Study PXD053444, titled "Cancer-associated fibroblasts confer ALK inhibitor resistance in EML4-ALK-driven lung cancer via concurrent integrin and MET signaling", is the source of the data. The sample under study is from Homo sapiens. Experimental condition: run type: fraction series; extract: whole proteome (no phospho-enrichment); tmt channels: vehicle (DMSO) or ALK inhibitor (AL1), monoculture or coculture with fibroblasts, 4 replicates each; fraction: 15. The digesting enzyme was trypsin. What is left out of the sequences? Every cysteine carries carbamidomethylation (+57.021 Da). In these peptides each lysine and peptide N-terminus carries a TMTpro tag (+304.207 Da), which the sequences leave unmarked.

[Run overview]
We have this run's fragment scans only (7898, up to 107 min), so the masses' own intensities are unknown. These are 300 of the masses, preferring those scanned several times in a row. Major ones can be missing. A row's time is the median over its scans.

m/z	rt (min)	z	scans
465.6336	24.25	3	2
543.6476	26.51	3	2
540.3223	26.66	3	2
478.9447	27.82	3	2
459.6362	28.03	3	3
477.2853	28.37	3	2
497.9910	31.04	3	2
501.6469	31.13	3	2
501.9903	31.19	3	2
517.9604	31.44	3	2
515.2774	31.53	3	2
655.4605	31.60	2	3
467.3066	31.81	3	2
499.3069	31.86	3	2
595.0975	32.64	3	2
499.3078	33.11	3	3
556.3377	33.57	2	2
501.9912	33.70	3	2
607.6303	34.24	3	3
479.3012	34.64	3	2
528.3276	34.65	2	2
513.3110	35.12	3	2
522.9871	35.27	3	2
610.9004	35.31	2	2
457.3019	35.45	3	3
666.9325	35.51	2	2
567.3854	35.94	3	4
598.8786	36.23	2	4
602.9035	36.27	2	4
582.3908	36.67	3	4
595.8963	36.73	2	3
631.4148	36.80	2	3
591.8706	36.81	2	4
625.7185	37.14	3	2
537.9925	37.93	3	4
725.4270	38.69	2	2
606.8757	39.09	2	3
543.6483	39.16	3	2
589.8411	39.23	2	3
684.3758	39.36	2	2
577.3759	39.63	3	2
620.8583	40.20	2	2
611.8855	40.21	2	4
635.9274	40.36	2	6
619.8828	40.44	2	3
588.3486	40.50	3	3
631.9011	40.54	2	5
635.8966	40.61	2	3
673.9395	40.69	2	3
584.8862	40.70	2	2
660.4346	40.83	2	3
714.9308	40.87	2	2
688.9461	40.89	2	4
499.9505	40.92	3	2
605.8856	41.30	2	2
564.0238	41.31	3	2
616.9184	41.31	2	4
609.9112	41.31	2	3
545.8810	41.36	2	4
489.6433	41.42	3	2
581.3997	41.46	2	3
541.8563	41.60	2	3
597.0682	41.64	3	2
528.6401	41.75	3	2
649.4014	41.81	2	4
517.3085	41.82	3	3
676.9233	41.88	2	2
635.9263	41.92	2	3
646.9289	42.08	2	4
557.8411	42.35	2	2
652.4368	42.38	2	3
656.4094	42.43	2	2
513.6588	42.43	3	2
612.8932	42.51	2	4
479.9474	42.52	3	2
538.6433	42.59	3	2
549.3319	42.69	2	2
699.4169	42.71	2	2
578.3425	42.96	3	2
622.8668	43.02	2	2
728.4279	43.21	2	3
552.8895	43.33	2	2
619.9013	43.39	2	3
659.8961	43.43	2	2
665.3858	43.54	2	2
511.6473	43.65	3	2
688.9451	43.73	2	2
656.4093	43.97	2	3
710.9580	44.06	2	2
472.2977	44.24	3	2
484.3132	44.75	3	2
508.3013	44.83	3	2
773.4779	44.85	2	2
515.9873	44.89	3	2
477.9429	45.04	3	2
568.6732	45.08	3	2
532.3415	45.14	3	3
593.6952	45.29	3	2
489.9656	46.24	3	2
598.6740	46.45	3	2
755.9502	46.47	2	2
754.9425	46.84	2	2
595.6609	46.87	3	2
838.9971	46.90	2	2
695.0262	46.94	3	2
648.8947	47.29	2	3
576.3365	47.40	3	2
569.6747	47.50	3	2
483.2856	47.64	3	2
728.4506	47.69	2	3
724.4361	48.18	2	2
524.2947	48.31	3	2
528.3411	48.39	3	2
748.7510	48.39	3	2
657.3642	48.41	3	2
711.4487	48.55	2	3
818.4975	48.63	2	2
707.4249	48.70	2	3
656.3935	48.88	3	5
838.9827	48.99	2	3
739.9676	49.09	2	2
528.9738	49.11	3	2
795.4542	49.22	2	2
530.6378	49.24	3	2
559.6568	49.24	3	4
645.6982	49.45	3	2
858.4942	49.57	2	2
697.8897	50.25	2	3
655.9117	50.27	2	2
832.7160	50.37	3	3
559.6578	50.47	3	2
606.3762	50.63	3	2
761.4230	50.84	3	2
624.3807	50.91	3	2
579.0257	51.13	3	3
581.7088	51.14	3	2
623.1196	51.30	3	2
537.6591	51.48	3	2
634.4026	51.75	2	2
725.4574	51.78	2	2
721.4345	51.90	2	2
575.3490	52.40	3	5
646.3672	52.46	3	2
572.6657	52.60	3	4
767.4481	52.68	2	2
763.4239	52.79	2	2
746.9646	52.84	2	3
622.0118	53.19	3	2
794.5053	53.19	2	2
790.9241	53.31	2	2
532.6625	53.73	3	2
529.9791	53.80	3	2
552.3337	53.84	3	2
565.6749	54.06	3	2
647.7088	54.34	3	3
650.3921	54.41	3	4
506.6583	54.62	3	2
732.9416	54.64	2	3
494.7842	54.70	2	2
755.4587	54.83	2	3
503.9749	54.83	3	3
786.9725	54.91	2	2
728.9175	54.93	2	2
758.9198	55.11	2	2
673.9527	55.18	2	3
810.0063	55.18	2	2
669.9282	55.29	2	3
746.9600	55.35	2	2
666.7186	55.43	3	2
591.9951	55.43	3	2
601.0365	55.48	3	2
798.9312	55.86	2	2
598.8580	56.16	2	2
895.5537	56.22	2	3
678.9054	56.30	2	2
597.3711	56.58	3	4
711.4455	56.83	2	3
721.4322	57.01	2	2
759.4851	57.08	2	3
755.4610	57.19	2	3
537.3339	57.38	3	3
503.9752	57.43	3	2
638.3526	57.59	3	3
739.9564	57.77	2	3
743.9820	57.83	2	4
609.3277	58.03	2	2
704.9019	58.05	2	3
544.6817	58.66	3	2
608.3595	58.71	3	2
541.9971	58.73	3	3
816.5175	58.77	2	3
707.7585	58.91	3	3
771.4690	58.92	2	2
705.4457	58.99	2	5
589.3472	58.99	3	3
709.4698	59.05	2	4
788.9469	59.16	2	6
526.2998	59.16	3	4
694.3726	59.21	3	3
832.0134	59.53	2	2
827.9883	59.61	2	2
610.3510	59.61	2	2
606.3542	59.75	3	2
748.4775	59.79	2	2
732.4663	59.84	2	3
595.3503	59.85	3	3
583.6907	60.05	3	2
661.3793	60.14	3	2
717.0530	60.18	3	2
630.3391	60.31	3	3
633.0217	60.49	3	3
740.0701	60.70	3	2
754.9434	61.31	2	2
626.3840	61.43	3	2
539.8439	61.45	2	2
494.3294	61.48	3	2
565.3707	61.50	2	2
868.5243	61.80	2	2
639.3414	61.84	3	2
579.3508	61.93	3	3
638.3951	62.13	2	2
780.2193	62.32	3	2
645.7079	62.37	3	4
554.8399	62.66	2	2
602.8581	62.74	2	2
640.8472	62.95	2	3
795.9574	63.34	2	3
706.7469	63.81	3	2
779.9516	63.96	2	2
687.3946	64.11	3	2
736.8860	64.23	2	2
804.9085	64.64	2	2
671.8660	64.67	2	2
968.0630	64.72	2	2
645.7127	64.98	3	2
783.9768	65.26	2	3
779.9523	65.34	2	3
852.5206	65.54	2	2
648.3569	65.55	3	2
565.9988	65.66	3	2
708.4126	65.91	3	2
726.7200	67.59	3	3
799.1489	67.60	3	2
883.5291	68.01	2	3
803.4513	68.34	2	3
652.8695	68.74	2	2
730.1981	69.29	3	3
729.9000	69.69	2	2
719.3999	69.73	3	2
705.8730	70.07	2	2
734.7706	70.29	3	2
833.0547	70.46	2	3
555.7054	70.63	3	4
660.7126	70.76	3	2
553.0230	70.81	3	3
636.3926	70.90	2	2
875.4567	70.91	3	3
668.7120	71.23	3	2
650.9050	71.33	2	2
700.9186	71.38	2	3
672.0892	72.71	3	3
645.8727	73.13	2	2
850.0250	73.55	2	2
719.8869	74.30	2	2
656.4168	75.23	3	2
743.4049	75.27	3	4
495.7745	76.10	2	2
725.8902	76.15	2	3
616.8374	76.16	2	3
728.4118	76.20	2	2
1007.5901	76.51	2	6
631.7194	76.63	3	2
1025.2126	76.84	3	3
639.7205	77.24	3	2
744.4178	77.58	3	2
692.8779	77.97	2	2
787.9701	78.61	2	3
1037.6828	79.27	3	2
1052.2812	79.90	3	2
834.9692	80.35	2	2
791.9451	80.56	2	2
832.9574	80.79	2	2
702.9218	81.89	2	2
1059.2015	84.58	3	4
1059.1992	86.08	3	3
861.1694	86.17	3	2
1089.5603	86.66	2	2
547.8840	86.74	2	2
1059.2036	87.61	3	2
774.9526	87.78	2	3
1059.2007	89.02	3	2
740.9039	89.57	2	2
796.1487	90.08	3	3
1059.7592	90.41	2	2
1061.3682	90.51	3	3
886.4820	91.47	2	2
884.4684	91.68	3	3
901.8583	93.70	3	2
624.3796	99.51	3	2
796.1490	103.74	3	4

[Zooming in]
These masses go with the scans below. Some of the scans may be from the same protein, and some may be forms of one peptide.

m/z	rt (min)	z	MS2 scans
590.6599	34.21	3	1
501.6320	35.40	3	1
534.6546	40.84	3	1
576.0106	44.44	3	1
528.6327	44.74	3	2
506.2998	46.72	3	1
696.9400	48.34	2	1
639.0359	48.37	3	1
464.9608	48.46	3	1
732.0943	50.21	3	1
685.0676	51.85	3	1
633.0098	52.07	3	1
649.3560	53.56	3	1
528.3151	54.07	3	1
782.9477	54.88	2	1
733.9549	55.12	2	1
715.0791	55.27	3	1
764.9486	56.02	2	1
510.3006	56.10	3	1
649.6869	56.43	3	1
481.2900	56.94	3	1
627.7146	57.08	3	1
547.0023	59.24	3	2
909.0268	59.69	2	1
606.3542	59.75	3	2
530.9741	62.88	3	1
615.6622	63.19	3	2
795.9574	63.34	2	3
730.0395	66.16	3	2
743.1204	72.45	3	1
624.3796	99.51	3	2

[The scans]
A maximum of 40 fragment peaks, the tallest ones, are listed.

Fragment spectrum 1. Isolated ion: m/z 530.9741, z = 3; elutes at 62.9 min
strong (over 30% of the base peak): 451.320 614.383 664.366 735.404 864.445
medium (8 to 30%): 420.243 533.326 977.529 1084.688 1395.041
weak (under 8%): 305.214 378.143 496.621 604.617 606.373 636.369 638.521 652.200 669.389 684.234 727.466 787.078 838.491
Sequence: DIMAEIYK [99%]
Fragment assignments:
tag ion: 305.214
b(1): 420.243
y(1): 451.320
b(2): 533.326
y(2): 614.383
a(3): 636.369
b(3): 664.366
y(3): 727.466
b(4): 735.404
b(5): 864.445
b(6): 977.529

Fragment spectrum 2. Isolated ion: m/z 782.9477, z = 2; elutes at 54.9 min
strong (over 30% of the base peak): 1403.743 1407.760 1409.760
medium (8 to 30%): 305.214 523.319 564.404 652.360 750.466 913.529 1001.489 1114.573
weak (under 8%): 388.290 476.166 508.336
Sequence: FAEYGEIK [99%]
Fragment assignments:
tag ion: 305.214
b(2): 523.319
y(2): 564.404
b(3): 652.360
y(4): 750.466
y(5): 913.529
b(6): 1001.489
b(7): 1114.573

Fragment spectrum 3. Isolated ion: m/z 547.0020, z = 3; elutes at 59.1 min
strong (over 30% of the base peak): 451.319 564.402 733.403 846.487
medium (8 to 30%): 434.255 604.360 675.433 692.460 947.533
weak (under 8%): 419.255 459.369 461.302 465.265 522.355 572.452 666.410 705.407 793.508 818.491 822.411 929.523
Sequence: EIGELTQLK [99%]
Fragment assignments:
b(1): 434.255
y(1): 451.319
y(2): 564.402
b(3): 604.360
y(3)-NH3: 675.433
y(3): 692.460
a(4): 705.407
b(4): 733.403
y(4): 793.508
a(5): 818.491
b(5): 846.487
b(6)-H2O: 929.523
b(6): 947.533

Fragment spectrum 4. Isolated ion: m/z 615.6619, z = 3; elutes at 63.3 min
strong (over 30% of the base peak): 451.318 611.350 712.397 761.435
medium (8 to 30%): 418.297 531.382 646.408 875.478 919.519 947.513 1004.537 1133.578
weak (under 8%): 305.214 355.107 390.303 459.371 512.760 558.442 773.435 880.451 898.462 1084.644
Sequence: ILDDWGETCK [99%]
Fragment assignments:
tag ion: 305.214
a(1): 390.303
b(1): 418.297
y(1): 451.318
b(2): 531.382
y(2): 611.350
b(3): 646.408
y(3): 712.397
b(4): 761.435
y(5)-H2O: 880.451
y(5): 898.462
a(5): 919.519
b(5): 947.513
b(6): 1004.537
b(7): 1133.578

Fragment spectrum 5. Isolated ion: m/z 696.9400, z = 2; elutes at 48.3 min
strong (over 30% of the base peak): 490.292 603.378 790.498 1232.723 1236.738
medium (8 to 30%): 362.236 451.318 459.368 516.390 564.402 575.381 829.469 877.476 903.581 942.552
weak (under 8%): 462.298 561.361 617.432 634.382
Sequence: GQIPEIK [99%]
Fragment assignments:
b(1): 362.236
y(1): 451.318
a(2): 462.298
b(2): 490.292
y(2): 564.402
a(3): 575.381
b(3): 603.378
y(4): 790.498
b(5): 829.469
y(5): 903.581
b(6): 942.552

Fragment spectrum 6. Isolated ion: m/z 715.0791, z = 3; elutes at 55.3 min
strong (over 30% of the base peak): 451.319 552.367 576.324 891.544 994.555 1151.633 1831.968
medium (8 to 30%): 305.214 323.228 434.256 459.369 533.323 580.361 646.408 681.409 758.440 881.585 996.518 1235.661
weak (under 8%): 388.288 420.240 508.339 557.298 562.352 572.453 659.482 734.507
Sequence: EVISRFDTPLETK [99%]
Fragment assignments:
tag ion: 305.214
b(1): 434.256
y(1): 451.319
b(2): 533.323
y(2): 552.367
b(7)++: 576.324
b(3): 646.408
y(3): 681.409
y(5): 891.544
b(7): 1151.633
b(8)-NH3: 1235.661

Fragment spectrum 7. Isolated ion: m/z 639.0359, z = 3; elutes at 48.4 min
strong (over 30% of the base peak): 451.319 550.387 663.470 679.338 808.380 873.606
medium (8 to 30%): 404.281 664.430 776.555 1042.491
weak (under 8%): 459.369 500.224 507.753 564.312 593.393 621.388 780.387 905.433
Sequence: VCDEPHPLLVK [99%]
Fragment assignments:
b(1): 404.281
y(1): 451.319
y(2): 550.387
b(2): 564.312
y(3): 663.470
b(3): 679.338
y(4): 776.555
a(4): 780.387
b(4): 808.380
y(5): 873.606
b(5): 905.433
b(6): 1042.491

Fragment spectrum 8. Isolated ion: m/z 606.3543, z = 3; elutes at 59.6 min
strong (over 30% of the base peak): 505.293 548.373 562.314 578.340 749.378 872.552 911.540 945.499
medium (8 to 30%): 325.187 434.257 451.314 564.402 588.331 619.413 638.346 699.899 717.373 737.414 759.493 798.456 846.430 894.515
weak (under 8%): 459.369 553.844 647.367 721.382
Sequence: EEWPVPGVAPK [99%]
Fragment assignments:
internal PGVA: 325.187
b(1): 434.257
y(1): 451.314
y(2): 548.373
y(3): 619.413
a(3): 721.382
b(3): 749.378
b(4): 846.430
y(6): 872.552
b(5): 945.499

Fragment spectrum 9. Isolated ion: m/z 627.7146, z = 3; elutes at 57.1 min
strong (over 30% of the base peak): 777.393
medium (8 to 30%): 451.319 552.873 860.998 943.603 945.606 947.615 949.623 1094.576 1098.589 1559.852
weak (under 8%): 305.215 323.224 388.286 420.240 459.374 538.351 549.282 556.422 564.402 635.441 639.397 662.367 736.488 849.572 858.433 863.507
Sequence: DELDVRITALK [99%]
Fragment assignments:
tag ion: 305.215
b(1): 420.240
y(1): 451.319
b(2): 549.282
y(7)++: 552.873
y(2): 564.402
y(3): 635.441
b(3): 662.367
y(4): 736.488
b(4): 777.393
y(5): 849.572

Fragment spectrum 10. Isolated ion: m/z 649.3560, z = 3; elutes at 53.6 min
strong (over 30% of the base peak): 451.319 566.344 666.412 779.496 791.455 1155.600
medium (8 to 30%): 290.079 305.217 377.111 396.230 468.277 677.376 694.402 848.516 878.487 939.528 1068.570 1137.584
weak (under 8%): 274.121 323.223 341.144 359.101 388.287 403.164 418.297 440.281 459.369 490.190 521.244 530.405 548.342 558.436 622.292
Sequence: YVVLCESPQDK [99%]
Fragment assignments:
internal LC: 274.121
internal CE: 290.079
internal PQD: 341.144
internal CES-H2O: 359.101
internal CES: 377.111
y(4)++: 396.230
internal LCE: 403.164
a(1): 440.281
y(1): 451.319
b(1): 468.277
y(2): 566.344
b(3): 666.412
y(3)-NH3: 677.376
y(3): 694.402
b(4): 779.496
y(4): 791.455
y(5): 878.487
b(5): 939.528
b(6): 1068.570
b(7)-H2O: 1137.584
b(7): 1155.600

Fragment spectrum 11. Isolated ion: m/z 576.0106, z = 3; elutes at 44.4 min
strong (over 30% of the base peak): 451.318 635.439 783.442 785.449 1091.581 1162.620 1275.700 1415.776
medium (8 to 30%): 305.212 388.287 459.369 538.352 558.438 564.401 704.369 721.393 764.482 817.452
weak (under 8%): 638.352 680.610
Sequence: RMEIQEAIK [99%]
Fragment assignments:
tag ion: 305.212
y(1): 451.318
y(2): 564.401
y(3): 635.439
b(8)++: 638.352
b(3)-NH3: 704.369
b(3): 721.393
y(4): 764.482
b(4)-NH3: 817.452
b(6): 1091.581
b(7): 1162.620
b(8): 1275.700

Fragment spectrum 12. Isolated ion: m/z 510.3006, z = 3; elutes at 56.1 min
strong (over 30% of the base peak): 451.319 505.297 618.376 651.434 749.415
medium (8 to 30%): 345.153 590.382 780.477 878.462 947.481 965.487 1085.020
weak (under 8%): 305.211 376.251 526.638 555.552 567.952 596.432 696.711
Sequence: AEIMESIK [99%]
Fragment assignments:
tag ion: 305.211
b(1): 376.251
y(1): 451.319
b(2): 505.297
a(3): 590.382
b(3): 618.376
y(3): 651.434
b(4): 749.415
y(4): 780.477
b(5): 878.462
b(6)-H2O: 947.481
b(6): 965.487

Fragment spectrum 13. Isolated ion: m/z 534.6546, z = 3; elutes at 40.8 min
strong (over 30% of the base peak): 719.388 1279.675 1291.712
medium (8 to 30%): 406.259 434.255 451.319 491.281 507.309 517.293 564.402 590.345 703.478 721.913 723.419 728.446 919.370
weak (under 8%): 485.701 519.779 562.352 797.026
Sequence: EGVEYRIK [99%]
Fragment assignments:
a(1): 406.259
b(1): 434.255
y(1): 451.319
b(2): 491.281
b(6)++: 519.779
a(3): 562.352
y(2): 564.402
b(3): 590.345
y(3)-NH3: 703.478
b(4): 719.388

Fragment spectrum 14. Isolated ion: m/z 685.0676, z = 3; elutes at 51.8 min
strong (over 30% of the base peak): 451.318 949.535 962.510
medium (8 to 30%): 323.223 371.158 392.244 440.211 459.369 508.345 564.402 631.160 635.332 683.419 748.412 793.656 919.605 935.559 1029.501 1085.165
Sequence: SQDLVDTAAQRLK [98%]
Fragment assignments:
b(1): 392.244
y(1): 451.318
y(2): 564.402
b(3): 635.332
b(4): 748.412
y(5): 919.605
b(6): 962.510

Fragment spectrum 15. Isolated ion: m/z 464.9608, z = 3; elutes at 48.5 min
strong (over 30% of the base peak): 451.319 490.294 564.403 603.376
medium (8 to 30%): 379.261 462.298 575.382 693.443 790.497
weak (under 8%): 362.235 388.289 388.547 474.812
The same neutral mass as scan 5, in a different charge state and at about the same time. Recurring here: scan 5's b(1), b(2), b(3), y(1), y(2) and y(4).
Sequence: GQIPEIK [99%]
Fragment assignments:
b(1): 362.235
y(1): 451.319
a(2): 462.298
b(2): 490.294
y(2): 564.403
a(3): 575.382
b(3): 603.376
y(3): 693.443
y(4): 790.497

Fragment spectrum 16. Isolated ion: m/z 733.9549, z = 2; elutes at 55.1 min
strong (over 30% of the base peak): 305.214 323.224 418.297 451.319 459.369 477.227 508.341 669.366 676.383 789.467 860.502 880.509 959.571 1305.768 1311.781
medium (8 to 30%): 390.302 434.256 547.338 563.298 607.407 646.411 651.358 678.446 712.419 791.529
Sequence: EELLAVGK [99%]
Fragment assignments:
tag ion: 305.214
b(1): 434.256
y(1): 451.319
y(2): 508.341
b(2): 563.298
y(3): 607.407
b(3): 676.383
y(4): 678.446
b(4): 789.467
y(5): 791.529
b(5): 860.502
b(6): 959.571

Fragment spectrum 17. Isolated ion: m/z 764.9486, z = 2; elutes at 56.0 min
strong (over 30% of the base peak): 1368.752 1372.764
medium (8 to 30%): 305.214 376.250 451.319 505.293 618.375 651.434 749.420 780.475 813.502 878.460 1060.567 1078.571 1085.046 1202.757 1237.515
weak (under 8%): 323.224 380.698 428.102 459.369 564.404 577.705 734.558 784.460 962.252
The same neutral mass as scan 12, at another charge and at about the same time. Shared peaks include that scan's b(1), b(2), b(3), b(4), b(5), y(1), y(3) and y(4).
Sequence: AEIMESIK [99%]
Fragment assignments:
tag ion: 305.214
b(1): 376.250
y(1): 451.319
b(2): 505.293
y(2): 564.404
b(3): 618.375
y(3): 651.434
b(4): 749.420
y(4): 780.475
b(5): 878.460
b(7)-H2O: 1060.567
b(7): 1078.571

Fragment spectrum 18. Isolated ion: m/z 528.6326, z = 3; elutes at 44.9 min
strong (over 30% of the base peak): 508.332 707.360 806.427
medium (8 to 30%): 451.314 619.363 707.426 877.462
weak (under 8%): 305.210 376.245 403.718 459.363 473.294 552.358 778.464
Sequence: ADSEVAQAGK [98%]
Fragment assignments:
tag ion: 305.210
b(1): 376.245
y(1): 451.314
y(2): 508.332
b(4): 707.360
y(4): 707.426
y(5): 778.464
b(5): 806.427
b(6): 877.462

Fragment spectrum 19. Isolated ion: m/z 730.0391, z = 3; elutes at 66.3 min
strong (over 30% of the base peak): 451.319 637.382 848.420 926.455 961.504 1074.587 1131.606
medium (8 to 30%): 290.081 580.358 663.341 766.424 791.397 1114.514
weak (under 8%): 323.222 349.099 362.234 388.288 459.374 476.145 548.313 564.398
Sequence: GWDQGLLGMCEGEK [99%]
Fragment assignments:
internal CE: 290.081
internal GMC: 349.099
b(1): 362.234
y(1): 451.319
internal CEGE: 476.145
b(2): 548.313
y(2): 580.358
y(3): 637.382
b(3): 663.341
y(4): 766.424
b(4): 791.397
b(5): 848.420
y(5): 926.455
b(6): 961.504
b(7): 1074.587
y(7): 1114.514
b(8): 1131.606

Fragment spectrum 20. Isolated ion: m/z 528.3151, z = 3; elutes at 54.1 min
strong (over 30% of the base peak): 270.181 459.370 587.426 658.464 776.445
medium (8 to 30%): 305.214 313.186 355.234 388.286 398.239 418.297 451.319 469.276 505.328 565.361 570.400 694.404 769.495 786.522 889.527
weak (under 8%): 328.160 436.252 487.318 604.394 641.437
Sequence: LSVGDIENK [99%]
Fragment assignments:
tag ion: 305.214
b(1): 418.297
y(1): 451.319
b(2)-H2O: 487.318
b(2): 505.328
y(2): 565.361
b(3): 604.394
y(3): 694.404
b(5): 776.445
b(6): 889.527

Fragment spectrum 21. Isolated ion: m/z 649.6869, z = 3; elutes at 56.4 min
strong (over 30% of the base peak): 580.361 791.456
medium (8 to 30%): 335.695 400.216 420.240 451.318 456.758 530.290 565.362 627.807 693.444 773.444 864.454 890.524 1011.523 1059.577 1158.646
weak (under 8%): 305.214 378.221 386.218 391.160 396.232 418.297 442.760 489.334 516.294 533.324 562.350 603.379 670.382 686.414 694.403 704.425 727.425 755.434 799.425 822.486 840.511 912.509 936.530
Sequence: LANTCFNEIEK [99%]
Fragment assignments:
tag ion: 305.214
internal FNE: 391.160
b(1): 418.297
y(1): 451.318
b(2): 489.334
y(2)-H2O: 562.350
y(2): 580.361
b(3): 603.379
b(4)-H2O: 686.414
y(3): 693.444
b(4): 704.425
y(4): 822.486
b(5): 864.454
y(5): 936.530
b(6): 1011.523
Likely also present: DIHELFVPENK (3+, m/z 650.37): b(2) 533.324, y(2) 565.362, b(3) 670.382, y(3) 694.403, y(4) 791.456, b(4) 799.425, y(5) 890.524, b(5) 912.509, b(6) 1059.577, b(7) 1158.646

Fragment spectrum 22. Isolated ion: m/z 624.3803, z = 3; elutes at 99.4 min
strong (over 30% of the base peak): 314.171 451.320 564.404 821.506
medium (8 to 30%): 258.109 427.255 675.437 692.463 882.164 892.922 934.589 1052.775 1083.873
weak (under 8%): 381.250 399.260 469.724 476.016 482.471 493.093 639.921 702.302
Sequence: no reliable match

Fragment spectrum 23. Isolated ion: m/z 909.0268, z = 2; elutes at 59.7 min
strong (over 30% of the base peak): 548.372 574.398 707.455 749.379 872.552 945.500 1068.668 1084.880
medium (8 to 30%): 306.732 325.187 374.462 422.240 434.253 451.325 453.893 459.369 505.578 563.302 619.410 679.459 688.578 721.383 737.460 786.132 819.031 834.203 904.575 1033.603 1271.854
The same neutral mass as scan 8, at another charge and at about the same time. The peaks in common include scan 8's b(1), b(3), b(5), y(1), y(2), y(3) and y(6).
Sequence: EEWPVPGVAPK [99%]
Fragment assignments:
internal PGVA: 325.187
internal PGVAP: 422.240
b(1): 434.253
y(1): 451.325
y(2): 548.372
b(2): 563.302
y(3): 619.410
a(3): 721.383
b(3): 749.379
y(6): 872.552
b(5): 945.500
y(8): 1068.668

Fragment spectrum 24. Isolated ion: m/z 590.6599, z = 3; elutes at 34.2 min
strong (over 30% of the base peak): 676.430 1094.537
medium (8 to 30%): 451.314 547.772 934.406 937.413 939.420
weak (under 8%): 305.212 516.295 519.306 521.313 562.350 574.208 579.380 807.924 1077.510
Sequence: CRMQVDPQK [90%]
Fragment assignments:
tag ion: 305.212
y(1): 451.314
b(6)++: 547.772
y(2)-NH3: 562.350
y(2): 579.380
y(3): 676.430
b(6)-NH3: 1077.510
b(6): 1094.537

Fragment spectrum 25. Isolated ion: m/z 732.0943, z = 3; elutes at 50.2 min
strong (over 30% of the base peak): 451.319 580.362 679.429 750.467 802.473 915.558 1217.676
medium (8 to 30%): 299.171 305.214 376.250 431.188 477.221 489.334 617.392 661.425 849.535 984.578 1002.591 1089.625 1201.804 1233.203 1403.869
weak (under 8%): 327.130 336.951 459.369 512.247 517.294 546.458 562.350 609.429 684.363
Sequence: ALQGQISSQQVAVEK [99%]
Fragment assignments:
internal LQG: 299.171
tag ion: 305.214
b(1): 376.250
internal SSQQ: 431.188
y(1): 451.319
b(2): 489.334
y(2)-H2O: 562.350
y(2): 580.362
b(3): 617.392
y(3)-H2O: 661.425
y(3): 679.429
y(4): 750.467
b(5): 802.473
y(5): 849.535
b(6): 915.558
b(7)-H2O: 984.578
b(7): 1002.591
b(8): 1089.625
b(9): 1217.676

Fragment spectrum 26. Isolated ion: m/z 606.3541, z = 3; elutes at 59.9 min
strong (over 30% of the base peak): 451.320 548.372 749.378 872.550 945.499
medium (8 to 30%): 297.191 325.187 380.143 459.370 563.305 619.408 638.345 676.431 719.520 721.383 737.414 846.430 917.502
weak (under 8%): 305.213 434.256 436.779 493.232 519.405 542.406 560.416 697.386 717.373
The same precursor as scan 8 and at about the same time. Shared peaks include scan 8's b(1), b(3), b(4), b(5), y(1), y(2), y(3) and y(6).
Sequence: EEWPVPGVAPK [99%]
Fragment assignments:
tag ion: 305.213
internal PGVA: 325.187
b(1): 434.256
y(6)++: 436.779
y(1): 451.320
y(2): 548.372
y(3): 619.408
a(3): 721.383
b(3): 749.378
b(4): 846.430
y(6): 872.550
a(5): 917.502
b(5): 945.499

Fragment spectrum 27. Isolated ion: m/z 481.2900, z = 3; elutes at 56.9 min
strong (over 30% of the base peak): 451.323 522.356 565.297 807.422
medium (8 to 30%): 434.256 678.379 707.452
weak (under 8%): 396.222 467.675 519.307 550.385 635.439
Sequence: EMLELAK [99%]
Fragment assignments:
b(1): 434.256
y(1): 451.323
y(2): 522.356
b(2): 565.297
y(3): 635.439
b(3): 678.379
b(4): 807.422

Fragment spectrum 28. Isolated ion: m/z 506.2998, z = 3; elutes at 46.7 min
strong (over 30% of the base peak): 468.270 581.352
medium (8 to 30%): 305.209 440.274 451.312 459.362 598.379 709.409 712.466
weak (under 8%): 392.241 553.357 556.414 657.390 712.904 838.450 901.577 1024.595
Sequence: YLQELDK [98%]
Fragment assignments:
tag ion: 305.209
a(1): 440.274
y(1): 451.312
b(1): 468.270
a(2): 553.357
b(2): 581.352
b(3): 709.409
b(4): 838.450

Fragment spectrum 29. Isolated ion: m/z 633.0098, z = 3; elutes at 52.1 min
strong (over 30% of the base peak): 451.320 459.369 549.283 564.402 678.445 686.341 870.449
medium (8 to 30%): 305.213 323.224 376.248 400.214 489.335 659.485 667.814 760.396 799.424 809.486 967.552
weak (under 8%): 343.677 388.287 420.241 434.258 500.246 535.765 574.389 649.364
Sequence: EDHLMSAMNIK [99%]
Fragment assignments:
tag ion: 305.213
b(3)++: 343.677
b(4)++: 400.214
b(1): 434.258
y(1): 451.320
b(6)-H2O++: 500.246
b(7)-H2O++: 535.765
b(2): 549.283
y(2): 564.402
y(3): 678.445
b(3): 686.341
b(4): 799.424
y(4): 809.486
y(6): 967.552

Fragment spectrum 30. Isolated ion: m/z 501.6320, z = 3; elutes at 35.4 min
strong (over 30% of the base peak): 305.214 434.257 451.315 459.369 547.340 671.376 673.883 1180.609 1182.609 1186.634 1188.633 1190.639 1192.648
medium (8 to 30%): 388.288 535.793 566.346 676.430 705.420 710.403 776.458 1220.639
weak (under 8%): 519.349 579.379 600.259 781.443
Sequence: ELYARDK [99%]
Fragment assignments:
tag ion: 305.214
b(1): 434.257
y(1): 451.315
a(2): 519.349
b(2): 547.340
y(2): 566.346
y(3)-NH3: 705.420
b(3): 710.403
y(4)-NH3: 776.458
b(4): 781.443

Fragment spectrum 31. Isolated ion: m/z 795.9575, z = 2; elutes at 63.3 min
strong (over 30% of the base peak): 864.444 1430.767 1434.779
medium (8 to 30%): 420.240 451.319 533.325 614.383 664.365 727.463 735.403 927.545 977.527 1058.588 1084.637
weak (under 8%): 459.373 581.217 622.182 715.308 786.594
The same neutral mass as scan 1, in a different charge state and at about the same time. Shared peaks include scan 1's b(2), b(3), b(4), b(5), b(6), y(1), y(2) and y(3).
Sequence: DIMAEIYK [99%]
Fragment assignments:
b(1): 420.240
y(1): 451.319
b(2): 533.325
y(2): 614.383
b(3): 664.365
y(3): 727.463
b(4): 735.403
b(5): 864.444
y(5): 927.545
b(6): 977.527
y(6): 1058.588

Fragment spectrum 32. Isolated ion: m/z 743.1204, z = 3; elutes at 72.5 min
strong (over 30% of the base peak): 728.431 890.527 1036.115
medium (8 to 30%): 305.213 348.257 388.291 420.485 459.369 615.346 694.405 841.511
Sequence: FYLLNIRLPVNEK [90%]
Fragment assignments:
tag ion: 305.213
b(2): 615.346
y(3): 694.405
b(3): 728.431
b(4): 841.511
y(5): 890.527

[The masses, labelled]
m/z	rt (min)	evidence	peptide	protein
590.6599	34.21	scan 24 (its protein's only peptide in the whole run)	CRMQVDPQK	SLC25A3 (rests on one peptide)
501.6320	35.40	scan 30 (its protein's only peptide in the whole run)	ELYARDK	ARHGEF2 (rests on one peptide)
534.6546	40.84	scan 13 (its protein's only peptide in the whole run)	EGVEYRIK	ARHGDIA (rests on one peptide)
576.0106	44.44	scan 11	RMEIQEAIK	SMARCD2
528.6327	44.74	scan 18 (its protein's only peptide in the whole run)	ADSEVAQAGK	TRIM33 (rests on one peptide)
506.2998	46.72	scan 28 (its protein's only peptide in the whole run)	YLQELDK	FUT3 (or a close relative) (rests on one peptide)
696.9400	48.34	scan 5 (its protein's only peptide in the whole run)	GQIPEIK	VBP1 (rests on one peptide)
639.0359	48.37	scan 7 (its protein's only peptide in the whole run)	VCDEPHPLLVK	RFC2 (rests on one peptide)
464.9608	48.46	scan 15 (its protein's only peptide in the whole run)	GQIPEIK	VBP1 (rests on one peptide)
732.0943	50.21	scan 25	ALQGQISSQQVAVEK	DST
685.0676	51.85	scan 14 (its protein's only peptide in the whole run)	SQDLVDTAAQRLK	COL7A1 (rests on one peptide)
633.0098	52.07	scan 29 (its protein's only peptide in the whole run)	EDHLMSAMNIK	PHC2 (or a close relative) (rests on one peptide)
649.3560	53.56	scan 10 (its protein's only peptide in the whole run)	YVVLCESPQDK	TBC1D15 (rests on one peptide)
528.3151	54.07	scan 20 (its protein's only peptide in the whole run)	LSVGDIENK	SLC20A1 (rests on one peptide)
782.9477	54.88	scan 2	FAEYGEIK	RBM8A
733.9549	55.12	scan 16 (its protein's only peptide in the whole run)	EELLAVGK	MKI67 (rests on one peptide)
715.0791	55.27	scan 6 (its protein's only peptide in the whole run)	EVISRFDTPLETK	MAN2B1 (rests on one peptide)
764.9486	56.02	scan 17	AEIMESIK	SMC1A
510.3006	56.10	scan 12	AEIMESIK	SMC1A
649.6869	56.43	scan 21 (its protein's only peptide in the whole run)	LANTCFNEIEK	ARFGAP3 (rests on one peptide)
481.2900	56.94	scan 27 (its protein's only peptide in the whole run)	EMLELAK	PSMD14 (rests on one peptide)
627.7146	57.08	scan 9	DELDVRITALK	TPR
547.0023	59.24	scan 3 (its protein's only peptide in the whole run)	EIGELTQLK	RSU1 (rests on one peptide)
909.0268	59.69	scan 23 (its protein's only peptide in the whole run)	EEWPVPGVAPK	PPP1R18 (rests on one peptide)
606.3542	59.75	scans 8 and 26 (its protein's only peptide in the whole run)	EEWPVPGVAPK	PPP1R18 (rests on one peptide)
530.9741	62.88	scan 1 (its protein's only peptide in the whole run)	DIMAEIYK	CTSB (rests on one peptide)
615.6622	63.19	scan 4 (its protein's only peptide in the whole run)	ILDDWGETCK	MANF (rests on one peptide)
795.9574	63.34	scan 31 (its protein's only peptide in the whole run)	DIMAEIYK	CTSB (rests on one peptide)
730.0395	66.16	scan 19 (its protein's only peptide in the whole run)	GWDQGLLGMCEGEK	FKBP2 (rests on one peptide)
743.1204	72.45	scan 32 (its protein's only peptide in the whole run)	FYLLNIRLPVNEK	WLS (rests on one peptide)
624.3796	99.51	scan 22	not assigned	-